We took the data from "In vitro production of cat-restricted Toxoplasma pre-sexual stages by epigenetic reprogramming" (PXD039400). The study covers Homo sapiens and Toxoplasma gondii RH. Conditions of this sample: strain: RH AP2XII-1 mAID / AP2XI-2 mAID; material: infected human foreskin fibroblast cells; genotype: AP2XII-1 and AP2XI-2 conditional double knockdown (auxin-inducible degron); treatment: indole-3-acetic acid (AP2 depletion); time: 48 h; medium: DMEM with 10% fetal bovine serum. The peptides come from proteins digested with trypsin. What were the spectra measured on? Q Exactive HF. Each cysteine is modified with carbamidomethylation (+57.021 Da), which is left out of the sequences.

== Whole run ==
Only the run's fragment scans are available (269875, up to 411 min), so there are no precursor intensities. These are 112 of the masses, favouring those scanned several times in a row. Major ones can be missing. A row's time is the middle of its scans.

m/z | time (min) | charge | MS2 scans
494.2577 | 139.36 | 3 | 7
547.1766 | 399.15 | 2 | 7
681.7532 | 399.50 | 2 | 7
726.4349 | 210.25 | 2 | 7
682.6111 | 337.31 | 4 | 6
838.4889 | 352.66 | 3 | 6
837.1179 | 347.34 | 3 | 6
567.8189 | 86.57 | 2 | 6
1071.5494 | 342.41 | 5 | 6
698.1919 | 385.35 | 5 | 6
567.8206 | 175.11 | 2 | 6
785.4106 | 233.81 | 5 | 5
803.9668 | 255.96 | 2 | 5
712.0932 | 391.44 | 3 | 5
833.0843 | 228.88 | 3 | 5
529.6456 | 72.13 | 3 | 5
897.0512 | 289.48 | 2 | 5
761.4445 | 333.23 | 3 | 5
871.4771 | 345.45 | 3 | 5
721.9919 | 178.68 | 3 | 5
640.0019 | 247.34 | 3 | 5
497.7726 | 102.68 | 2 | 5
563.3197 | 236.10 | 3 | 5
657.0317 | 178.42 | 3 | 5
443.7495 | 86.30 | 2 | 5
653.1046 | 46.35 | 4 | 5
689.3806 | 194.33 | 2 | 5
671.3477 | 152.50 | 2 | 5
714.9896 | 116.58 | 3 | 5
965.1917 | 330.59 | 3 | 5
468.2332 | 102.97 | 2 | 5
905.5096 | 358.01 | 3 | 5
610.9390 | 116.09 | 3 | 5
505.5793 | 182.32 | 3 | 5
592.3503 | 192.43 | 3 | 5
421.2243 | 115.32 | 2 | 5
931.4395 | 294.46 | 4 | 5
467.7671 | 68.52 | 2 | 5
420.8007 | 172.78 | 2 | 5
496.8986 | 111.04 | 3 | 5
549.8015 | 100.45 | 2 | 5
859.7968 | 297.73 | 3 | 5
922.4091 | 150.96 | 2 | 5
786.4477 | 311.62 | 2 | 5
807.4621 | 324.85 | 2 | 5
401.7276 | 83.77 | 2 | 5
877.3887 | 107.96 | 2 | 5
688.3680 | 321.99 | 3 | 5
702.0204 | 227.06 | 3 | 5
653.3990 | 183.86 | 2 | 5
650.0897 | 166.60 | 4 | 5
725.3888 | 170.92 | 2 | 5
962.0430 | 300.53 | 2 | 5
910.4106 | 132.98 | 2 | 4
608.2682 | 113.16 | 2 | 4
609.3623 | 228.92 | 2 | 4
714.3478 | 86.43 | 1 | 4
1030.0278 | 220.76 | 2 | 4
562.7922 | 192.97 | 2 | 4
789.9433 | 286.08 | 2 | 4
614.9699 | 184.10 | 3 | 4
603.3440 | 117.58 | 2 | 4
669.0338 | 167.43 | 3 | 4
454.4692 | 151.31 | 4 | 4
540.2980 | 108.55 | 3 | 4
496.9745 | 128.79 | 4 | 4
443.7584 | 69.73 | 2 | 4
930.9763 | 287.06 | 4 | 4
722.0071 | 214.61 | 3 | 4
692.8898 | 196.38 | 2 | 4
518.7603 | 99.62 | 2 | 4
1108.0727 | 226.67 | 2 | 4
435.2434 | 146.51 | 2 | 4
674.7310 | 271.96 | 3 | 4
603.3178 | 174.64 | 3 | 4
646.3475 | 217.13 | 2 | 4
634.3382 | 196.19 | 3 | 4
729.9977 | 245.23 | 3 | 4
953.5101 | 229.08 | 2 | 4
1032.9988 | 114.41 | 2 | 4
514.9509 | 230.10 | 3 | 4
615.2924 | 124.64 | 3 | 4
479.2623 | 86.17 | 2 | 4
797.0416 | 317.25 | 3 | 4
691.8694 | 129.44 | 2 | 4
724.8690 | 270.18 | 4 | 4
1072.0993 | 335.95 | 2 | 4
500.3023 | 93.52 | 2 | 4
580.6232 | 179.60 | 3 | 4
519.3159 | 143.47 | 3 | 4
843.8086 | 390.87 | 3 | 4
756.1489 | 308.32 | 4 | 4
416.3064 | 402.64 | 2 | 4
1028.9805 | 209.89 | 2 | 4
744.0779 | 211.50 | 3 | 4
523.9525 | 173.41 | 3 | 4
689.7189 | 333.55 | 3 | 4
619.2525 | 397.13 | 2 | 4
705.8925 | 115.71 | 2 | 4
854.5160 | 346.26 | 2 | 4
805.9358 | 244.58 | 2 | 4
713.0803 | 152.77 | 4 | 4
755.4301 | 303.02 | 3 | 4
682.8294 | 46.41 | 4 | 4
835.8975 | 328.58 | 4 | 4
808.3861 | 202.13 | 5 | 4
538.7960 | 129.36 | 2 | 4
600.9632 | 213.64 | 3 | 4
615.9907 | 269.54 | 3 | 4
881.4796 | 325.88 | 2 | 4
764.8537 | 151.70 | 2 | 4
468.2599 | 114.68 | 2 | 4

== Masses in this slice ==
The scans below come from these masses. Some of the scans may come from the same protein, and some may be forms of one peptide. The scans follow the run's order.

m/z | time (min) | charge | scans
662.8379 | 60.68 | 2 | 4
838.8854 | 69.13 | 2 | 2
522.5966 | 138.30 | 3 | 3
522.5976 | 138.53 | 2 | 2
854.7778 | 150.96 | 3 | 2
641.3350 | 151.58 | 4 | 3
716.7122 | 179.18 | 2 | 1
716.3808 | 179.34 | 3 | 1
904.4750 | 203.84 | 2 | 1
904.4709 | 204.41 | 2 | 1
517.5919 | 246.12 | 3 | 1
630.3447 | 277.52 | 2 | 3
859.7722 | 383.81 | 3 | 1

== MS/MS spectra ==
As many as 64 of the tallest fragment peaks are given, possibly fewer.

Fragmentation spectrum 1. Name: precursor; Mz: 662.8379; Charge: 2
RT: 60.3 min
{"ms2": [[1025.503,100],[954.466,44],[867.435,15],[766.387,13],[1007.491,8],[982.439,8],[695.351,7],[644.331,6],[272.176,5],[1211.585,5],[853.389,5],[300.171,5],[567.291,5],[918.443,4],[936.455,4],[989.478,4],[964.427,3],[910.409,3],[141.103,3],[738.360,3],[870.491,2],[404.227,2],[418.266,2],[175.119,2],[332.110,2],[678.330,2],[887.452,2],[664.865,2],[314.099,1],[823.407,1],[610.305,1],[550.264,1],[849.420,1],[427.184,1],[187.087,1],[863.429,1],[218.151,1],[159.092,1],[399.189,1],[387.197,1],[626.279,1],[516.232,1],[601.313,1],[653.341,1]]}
Identified fragments:
ion	m/z
y1	175.119
y3	404.227
y4	567.291
y5	695.351
y6	766.387
y7	867.435
y8	954.466
y9	1025.503
y10	1211.585
b2	300.171
y3-NH3	387.197
y4-NH3	550.264
y7-H2O	849.420
y8-H2O	936.455
y9-H2O	1007.491
a2	272.176
immonium W	159.092
Proposed peptides:
1. LWASTAQYTQR, probability 0.99
Protein: Putative transmembrane protein (BN1205_031615, A0A125YPD1, Toxoplasma gondii)

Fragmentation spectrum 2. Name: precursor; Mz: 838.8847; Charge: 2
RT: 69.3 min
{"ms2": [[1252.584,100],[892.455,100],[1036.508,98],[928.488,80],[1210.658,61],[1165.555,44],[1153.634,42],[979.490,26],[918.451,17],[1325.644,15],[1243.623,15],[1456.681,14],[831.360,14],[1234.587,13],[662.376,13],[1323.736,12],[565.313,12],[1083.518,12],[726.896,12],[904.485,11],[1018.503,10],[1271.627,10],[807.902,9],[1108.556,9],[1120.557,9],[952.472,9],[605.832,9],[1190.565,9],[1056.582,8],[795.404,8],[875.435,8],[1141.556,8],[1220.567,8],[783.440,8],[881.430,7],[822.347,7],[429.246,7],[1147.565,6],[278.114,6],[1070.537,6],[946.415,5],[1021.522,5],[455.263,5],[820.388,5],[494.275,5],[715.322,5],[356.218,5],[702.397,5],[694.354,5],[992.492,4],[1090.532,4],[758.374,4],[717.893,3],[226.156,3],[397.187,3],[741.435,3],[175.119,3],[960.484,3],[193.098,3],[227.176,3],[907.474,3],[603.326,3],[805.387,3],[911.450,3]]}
Identified fragments:
ion	m/z
y1	175.119
y4	494.275
y5	565.313
y6	694.354
y7	795.404
y8	892.455
y9	979.490
y10	1036.508
y11	1165.555
y12	1252.584
y14	1456.681
b3	278.114
y8-NH3	875.435
y10-H2O	1018.503
y12-H2O	1234.587
a2	193.098
Proposed peptides:
1. GYGFSEGSPTEAGVYR, probability 0.99
Protein: Phospholipase/carboxylesterase (BN1205_058030, B9PX11, Toxoplasma gondii)

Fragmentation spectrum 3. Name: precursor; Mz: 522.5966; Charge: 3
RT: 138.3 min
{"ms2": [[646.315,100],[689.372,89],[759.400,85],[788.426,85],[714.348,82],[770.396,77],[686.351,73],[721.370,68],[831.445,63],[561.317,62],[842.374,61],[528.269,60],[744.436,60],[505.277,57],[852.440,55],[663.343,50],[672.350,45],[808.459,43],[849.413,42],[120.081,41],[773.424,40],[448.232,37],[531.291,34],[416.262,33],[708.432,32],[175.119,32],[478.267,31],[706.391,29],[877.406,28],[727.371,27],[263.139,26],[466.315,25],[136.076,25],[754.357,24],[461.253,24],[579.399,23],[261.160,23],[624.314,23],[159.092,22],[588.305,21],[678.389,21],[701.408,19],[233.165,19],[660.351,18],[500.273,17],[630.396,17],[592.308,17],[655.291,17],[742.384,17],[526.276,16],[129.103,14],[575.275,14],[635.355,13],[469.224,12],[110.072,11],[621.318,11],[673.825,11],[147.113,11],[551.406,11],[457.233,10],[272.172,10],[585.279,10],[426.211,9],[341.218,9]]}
Identified fragments:
ion	m/z
y1	175.119
y3	448.232
y4	561.317
y5	689.372
y6	852.440
b3	457.233
b4	528.269
b5	714.348
b6	877.406
y5-NH3	672.350
a4	500.273
a5	686.351
a6	849.413
immonium H	110.072
immonium Y	136.076
immonium W	159.092
Proposed peptides:
1. RHYAWYQIWSR, probability 0.99
Protein: Putative transmembrane protein (BN1205_031615, A0A125YPD1, Toxoplasma gondii)

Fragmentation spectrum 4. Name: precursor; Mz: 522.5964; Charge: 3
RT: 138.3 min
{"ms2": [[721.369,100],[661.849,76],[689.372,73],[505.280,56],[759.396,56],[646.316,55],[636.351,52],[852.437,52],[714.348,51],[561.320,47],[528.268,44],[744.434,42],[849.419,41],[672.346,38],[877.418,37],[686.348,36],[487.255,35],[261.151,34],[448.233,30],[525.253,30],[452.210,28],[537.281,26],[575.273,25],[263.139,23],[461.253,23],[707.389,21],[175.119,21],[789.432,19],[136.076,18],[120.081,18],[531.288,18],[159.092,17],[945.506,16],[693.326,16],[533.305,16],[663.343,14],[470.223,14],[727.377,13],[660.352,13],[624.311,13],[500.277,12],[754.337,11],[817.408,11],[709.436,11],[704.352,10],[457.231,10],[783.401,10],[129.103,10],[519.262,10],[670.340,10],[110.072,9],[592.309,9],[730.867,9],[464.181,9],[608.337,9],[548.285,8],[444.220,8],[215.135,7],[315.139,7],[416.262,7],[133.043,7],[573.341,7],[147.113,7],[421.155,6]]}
The same precursor as scan 3 and at about the same time. Recurring here: scan 3's b4, b5, b6, y1, y3, y4, y5 and y6.
Identified fragments:
ion	m/z
y1	175.119
y3	448.233
y4	561.320
y5	689.372
y6	852.437
b3	457.231
b4	528.268
b5	714.348
b6	877.418
y5-NH3	672.346
a4	500.277
a6	849.419
immonium H	110.072
immonium Y	136.076
immonium W	159.092
Proposed peptides:
1. RHYAWYQIWSR, probability 0.99
Protein: Putative transmembrane protein (BN1205_031615, A0A125YPD1, Toxoplasma gondii)

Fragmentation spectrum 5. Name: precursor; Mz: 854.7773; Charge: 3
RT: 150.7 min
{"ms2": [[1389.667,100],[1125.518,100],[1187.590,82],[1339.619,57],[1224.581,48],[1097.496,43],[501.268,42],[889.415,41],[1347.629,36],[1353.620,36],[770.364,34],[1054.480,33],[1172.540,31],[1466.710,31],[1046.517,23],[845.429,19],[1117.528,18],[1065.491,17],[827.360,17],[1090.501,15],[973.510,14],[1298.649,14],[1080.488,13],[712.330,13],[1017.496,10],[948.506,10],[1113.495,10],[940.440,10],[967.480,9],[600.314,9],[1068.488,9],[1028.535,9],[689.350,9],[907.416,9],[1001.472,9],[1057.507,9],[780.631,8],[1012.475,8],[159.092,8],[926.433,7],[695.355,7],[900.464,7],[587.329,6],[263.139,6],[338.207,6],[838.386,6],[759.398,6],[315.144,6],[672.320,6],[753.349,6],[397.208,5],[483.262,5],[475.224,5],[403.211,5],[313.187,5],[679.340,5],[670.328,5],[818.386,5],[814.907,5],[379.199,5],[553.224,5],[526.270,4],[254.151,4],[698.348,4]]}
Identified fragments:
ion	m/z
y5	501.268
y8	770.364
y9	907.416
y11	1065.491
y14	1389.667
y14^2	695.355
y15^2	759.398
b3	313.187
b10^2	587.329
y5-H2O	483.262
y8-NH3	753.349
y9-H2O	889.415
y16-NH3^2	814.907
b4-NH3	397.208
b6-H2O	600.314
b8-NH3	900.464
b9-NH3	1028.535
immonium W	159.092
Proposed peptides:
1. QALTFGIWQKPNIGTHGPDPADAK, probability 0.90
Protein: Putative transmembrane protein (BN1205_031615, A0A125YPD1, Toxoplasma gondii)

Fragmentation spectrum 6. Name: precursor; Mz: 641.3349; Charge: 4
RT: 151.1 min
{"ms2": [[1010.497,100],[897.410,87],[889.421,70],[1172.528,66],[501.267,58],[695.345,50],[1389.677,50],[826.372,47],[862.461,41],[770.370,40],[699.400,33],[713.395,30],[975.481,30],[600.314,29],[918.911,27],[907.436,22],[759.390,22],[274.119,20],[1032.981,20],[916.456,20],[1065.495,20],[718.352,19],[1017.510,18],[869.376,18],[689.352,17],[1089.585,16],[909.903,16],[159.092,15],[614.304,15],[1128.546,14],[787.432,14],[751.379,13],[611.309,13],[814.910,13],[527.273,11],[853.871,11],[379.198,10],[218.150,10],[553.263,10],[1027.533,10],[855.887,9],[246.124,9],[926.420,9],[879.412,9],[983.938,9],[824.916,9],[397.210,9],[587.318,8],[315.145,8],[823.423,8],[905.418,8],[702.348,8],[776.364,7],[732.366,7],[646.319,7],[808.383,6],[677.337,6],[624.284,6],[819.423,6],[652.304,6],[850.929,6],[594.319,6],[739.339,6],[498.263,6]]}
Same neutral mass as scan 5, at another charge and at about the same time. Recurring here: scan 5's b10^2, y5, y8, y9, y11, y14, y14^2 and y15^2.
Identified fragments:
ion	m/z
y2	218.150
y5	501.267
y8	770.370
y9	907.436
y11	1065.495
y14	1389.677
y14^2	695.345
y15^2	759.390
y16^2	823.423
y17^2	916.456
y17^3	611.309
b10^2	587.318
y9-H2O	889.421
y16-NH3^2	814.910
b4-NH3	397.210
b6-H2O	600.314
b7-H2O	713.395
b9-H2O	1027.533
immonium W	159.092
Proposed peptides:
1. QALTFGIWQKPNIGTHGPDPADAK, probability 0.90
Protein: Putative transmembrane protein (BN1205_031615, A0A125YPD1, Toxoplasma gondii)

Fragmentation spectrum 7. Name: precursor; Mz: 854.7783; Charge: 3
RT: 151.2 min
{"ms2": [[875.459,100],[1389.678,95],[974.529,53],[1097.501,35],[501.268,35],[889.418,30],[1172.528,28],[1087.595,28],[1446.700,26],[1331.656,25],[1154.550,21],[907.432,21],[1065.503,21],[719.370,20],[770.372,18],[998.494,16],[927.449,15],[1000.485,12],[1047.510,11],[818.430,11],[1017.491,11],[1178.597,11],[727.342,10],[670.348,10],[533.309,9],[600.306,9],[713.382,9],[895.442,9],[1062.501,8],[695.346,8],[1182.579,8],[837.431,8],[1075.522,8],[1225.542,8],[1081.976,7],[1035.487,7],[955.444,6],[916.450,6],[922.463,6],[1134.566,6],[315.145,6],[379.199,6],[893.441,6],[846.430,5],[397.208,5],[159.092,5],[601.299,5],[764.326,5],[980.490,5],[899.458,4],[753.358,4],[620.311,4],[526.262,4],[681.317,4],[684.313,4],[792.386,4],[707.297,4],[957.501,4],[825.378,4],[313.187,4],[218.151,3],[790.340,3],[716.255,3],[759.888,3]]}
Same neutral mass as scan 6, in a different charge state and at about the same time. The peaks in common include that scan's y2, y5, y8, y9, y11, y14, y14^2 and y17^2.
Identified fragments:
ion	m/z
y2	218.151
y5	501.268
y8	770.372
y9	907.432
y11	1065.503
y12	1178.597
y14	1389.678
y14^2	695.346
y17^2	916.450
b3	313.187
y9-H2O	889.418
b4-NH3	397.208
b6-NH3	601.299
immonium W	159.092
Proposed peptides:
1. QALTFGIWQKPNIGTHGPDPADAK, probability 0.90
Protein: Putative transmembrane protein (BN1205_031615, A0A125YPD1, Toxoplasma gondii)
Further peaks fit a co-eluting peptide: TCDDELVGVADSLASR, 2+, precursor 854.40. Ions: y5 533.309, y7 719.370, y9 875.459, y10 974.529

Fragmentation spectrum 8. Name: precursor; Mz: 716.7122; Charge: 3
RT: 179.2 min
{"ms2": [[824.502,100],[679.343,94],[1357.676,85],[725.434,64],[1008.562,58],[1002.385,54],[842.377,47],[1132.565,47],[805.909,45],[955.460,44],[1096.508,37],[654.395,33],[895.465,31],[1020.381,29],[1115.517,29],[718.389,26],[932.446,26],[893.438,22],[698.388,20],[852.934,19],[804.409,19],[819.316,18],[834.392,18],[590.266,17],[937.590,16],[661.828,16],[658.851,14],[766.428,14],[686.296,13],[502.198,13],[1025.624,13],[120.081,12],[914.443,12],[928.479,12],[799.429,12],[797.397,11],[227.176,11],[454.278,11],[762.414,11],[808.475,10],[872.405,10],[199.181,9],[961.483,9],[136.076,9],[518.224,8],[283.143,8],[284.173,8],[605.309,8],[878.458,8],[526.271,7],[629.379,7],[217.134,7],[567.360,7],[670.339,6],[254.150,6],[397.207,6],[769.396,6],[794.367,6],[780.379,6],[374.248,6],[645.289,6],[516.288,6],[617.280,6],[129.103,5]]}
Identified fragments:
ion	m/z
y6	698.388
y7	799.429
y8	928.479
y10	1132.565
y12	1357.676
y12^2	679.343
y15^2	805.909
b2	227.176
b3	374.248
b16^2	895.465
y1-H2O	129.103
y12-H2O^2	670.339
y15-NH3^2	797.397
a2	199.181
internal PGV	254.150
internal PQG	283.143
immonium F	120.081
immonium Y	136.076
Proposed peptides:
1. LLFYPGVPQGFETPDKNPK as its M+1 isotope, probability 0.99
Protein: Phospholipase/carboxylesterase (BN1205_058030, B9PX11, Toxoplasma gondii)

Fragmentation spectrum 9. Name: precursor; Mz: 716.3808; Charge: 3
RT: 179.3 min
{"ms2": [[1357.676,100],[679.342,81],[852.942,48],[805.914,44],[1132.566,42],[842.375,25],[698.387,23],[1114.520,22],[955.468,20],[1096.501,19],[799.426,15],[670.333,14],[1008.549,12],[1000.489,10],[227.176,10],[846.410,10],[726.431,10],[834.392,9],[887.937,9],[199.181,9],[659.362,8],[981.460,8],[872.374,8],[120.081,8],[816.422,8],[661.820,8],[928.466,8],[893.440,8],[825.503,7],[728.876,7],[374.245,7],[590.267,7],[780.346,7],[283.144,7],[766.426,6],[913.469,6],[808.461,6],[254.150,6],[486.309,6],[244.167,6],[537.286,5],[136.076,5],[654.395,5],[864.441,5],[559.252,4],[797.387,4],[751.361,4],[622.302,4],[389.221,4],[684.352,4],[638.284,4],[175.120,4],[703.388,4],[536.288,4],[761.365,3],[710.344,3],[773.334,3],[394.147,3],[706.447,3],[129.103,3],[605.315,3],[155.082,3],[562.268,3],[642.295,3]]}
Identified fragments:
ion	m/z
y2	244.167
y4	486.309
y6	698.387
y7	799.426
y8	928.466
y10	1132.566
y12	1357.676
y12^2	679.342
y13^2	728.876
y15^2	805.914
b2	227.176
b3	374.245
y1-H2O	129.103
y11-NH3^2	622.302
y12-H2O^2	670.333
a2	199.181
internal PG	155.082
internal PGV	254.150
internal PGVPQG	536.288
internal PQGFE	559.252
immonium F	120.081
immonium Y	136.076
Proposed peptides:
1. LLFYPGVPQGFETPDKNPK, probability 0.99
Protein: Phospholipase/carboxylesterase (BN1205_058030, B9PX11, Toxoplasma gondii)

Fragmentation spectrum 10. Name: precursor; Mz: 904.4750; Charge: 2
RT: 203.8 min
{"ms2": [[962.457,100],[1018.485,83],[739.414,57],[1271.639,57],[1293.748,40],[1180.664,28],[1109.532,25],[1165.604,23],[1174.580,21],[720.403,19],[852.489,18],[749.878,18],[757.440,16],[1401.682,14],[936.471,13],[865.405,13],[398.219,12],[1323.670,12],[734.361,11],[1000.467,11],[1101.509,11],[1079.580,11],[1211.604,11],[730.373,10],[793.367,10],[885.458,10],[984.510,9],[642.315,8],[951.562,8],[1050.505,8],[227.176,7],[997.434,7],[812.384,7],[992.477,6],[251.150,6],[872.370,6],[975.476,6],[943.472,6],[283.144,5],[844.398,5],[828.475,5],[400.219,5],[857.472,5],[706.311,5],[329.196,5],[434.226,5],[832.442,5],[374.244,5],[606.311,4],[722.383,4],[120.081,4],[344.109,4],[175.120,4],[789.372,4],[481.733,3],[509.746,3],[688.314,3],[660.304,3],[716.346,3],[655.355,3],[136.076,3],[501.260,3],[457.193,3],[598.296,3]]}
Relative to scan 9, the neutral mass is about 339.19 Da lighter. Recurring here: scan 9's b2 and b3. Moved by the same mass, divided by the ion's charge: that scan's y10 to 793.367 (y7 here), y12 to 1018.485 (y9 here), y12^2 to 509.746 (y9^2 here).
Identified fragments:
ion	m/z
y7	793.367
y9	1018.485
y9^2	509.746
y11	1174.580
y12	1271.639
b2	227.176
b3	374.244
y9-H2O	1000.467
internal PQGFET	660.304
immonium F	120.081
immonium Y	136.076
Proposed peptides:
1. LLFYPGVPQGFETPDK, probability 0.90
Protein: Phospholipase/carboxylesterase (BN1205_058030, B9PX11, Toxoplasma gondii)

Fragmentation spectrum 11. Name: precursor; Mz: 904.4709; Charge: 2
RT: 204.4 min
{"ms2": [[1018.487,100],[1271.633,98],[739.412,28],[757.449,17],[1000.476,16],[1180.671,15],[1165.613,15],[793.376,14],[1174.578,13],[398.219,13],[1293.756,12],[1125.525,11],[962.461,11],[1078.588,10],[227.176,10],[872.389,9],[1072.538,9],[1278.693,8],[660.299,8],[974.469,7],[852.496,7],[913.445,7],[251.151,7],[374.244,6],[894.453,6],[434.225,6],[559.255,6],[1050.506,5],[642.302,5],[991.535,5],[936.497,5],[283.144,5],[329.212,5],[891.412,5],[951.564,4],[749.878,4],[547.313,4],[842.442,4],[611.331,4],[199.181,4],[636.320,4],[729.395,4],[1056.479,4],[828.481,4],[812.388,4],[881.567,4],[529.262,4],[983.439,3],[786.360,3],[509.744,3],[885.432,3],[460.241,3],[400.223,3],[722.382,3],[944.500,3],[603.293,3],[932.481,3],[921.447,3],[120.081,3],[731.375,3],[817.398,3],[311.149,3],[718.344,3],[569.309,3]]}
The same precursor as scan 10. Recurring here: scan 10's b2, b3, y7, y9, y9^2, y11 and y12.
Identified fragments:
ion	m/z
y4	460.241
y7	793.376
y9	1018.487
y9^2	509.744
y11	1174.578
y12	1271.633
y12^2	636.320
b2	227.176
b3	374.244
y6-H2O	718.344
y9-H2O	1000.476
a2	199.181
internal PQG	283.144
internal PQGFE	559.255
internal PQGFET	660.299
immonium F	120.081
Proposed peptides:
1. LLFYPGVPQGFETPDK, probability 0.99
Protein: Phospholipase/carboxylesterase (BN1205_058030, B9PX11, Toxoplasma gondii)
Further peaks fit a co-eluting peptide: IHFMLSSYAPIISAEK, 2+, precursor 903.98. Ions: b2 251.151, b3 398.219, y4 434.225, b4 529.262, y5 547.313, y7 757.449, y8 828.481, b9 1050.506, y10 1078.588, y11 1165.613, y12 1278.693

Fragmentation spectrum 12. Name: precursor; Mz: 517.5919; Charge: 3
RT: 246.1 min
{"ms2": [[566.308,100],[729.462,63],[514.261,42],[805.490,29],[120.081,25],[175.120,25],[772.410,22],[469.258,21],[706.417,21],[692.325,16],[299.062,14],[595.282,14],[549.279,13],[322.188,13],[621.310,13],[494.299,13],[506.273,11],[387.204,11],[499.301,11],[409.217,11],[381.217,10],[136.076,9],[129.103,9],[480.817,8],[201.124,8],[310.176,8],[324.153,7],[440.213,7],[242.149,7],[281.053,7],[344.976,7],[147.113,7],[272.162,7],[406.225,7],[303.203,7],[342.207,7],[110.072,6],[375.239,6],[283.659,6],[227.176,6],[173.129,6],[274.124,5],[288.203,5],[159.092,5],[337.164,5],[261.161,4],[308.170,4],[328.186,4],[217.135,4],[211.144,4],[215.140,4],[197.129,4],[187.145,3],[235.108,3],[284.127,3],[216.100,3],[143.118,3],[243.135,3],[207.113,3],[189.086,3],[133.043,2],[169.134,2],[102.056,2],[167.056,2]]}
Identified fragments:
ion	m/z
y1	175.120
y2	322.188
y3	469.258
y4	566.308
y4^2	283.659
b3	272.162
b4	409.217
y4-NH3	549.279
internal GIH	308.170
immonium E	102.056
immonium H	110.072
immonium F	120.081
immonium W	159.092
Proposed peptides:
1. TGIHWFENPFFR, probability 0.99
Protein: Domain of unknown function at the cortex 1 domain-containing protein (BN1205_106950, A0A0F7V129, Toxoplasma gondii)

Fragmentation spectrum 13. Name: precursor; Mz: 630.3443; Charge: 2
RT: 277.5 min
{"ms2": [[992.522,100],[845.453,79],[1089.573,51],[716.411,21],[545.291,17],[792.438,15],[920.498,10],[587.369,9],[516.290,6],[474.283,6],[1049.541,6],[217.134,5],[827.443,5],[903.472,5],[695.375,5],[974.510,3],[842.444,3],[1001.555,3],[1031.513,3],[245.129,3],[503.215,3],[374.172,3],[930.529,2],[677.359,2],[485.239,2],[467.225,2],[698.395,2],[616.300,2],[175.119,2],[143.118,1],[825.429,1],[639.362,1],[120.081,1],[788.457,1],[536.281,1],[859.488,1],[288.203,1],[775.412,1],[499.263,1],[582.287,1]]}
Identified fragments:
ion	m/z
y1	175.119
y2	288.203
y3	474.283
y4	587.369
y5	716.411
y6	845.453
y7	992.522
y8	1089.573
y8^2	545.291
y5-H2O	698.395
y6-H2O	827.443
y7-H2O	974.510
y8-H2O^2	536.281
a2	143.118
internal PF-CO	217.134
internal PF	245.129
internal PFE	374.172
internal PFEE	503.215
internal PFEEL	616.300
immonium F	120.081
Proposed peptides:
1. GLPFEELWLR, probability 0.99
Protein: Phospholipase/carboxylesterase (BN1205_058030, B9PX11, Toxoplasma gondii)

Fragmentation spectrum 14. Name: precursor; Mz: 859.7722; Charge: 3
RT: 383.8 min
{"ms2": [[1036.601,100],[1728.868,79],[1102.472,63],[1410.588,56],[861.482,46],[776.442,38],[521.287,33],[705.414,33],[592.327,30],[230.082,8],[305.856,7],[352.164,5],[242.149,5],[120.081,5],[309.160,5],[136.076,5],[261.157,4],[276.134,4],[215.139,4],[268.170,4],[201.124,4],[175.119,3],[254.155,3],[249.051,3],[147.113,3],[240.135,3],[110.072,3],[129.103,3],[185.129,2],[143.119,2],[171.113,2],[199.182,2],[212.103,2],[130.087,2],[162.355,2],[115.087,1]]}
Identified fragments:
ion	m/z
y1	175.119
y5	521.287
y6	592.327
y7	705.414
y8	776.442
y10	1036.601
b12	1102.472
b16-H2O	1410.588
internal IG-CO	143.119
internal IG	171.113
internal LA	185.129
internal SI	201.124
internal NP	212.103
internal PAA	240.135
internal AGF	276.134
immonium F	120.081
Proposed peptides:
1. ESGEIGSGEAANPAASIFLAIAGFAAR, probability 0.90
Protein: Phospholipase/carboxylesterase (BN1205_058030, B9PX11, Toxoplasma gondii)

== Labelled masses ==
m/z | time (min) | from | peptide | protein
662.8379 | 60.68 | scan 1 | LWASTAQYTQR | Putative transmembrane protein (A0A125YPD1)
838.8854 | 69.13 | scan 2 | GYGFSEGSPTEAGVYR | Phospholipase/carboxylesterase (B9PX11)
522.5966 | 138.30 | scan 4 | RHYAWYQIWSR | Putative transmembrane protein (A0A125YPD1)
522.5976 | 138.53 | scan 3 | RHYAWYQIWSR | Putative transmembrane protein (A0A125YPD1)
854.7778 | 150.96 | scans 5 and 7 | QALTFGIWQKPNIGTHGPDPADAK | Putative transmembrane protein (A0A125YPD1)
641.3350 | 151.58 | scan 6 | QALTFGIWQKPNIGTHGPDPADAK | Putative transmembrane protein (A0A125YPD1)
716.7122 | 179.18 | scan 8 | LLFYPGVPQGFETPDKNPK as its M+1 isotope | Phospholipase/carboxylesterase (B9PX11)
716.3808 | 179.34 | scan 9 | LLFYPGVPQGFETPDKNPK | Phospholipase/carboxylesterase (B9PX11)
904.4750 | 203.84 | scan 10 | LLFYPGVPQGFETPDK | Phospholipase/carboxylesterase (B9PX11)
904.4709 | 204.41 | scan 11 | LLFYPGVPQGFETPDK | Phospholipase/carboxylesterase (B9PX11)
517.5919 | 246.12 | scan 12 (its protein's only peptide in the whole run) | TGIHWFENPFFR | Domain of unknown function at the cortex 1 domain-containing protein (A0A0F7V129) (rests on one peptide)
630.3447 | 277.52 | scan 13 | GLPFEELWLR | Phospholipase/carboxylesterase (B9PX11)
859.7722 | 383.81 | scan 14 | ESGEIGSGEAANPAASIFLAIAGFAAR | Phospholipase/carboxylesterase (B9PX11)

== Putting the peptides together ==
- Scans 1, 3, 4, 5, 6 and 7: 3 peptides of Putative transmembrane protein (BN1205_031615, A0A125YPD1, Toxoplasma gondii). These scans cover residues 9-30 and 56-79 of its 80 residues.
- Scans 2, 8, 9, 10, 11, 13 and 14: 5 peptides of Phospholipase/carboxylesterase (BN1205_058030, B9PX11, Toxoplasma gondii). These scans cover residues 2-28, 51-69, 78-87 and 148-163 of its 497 residues.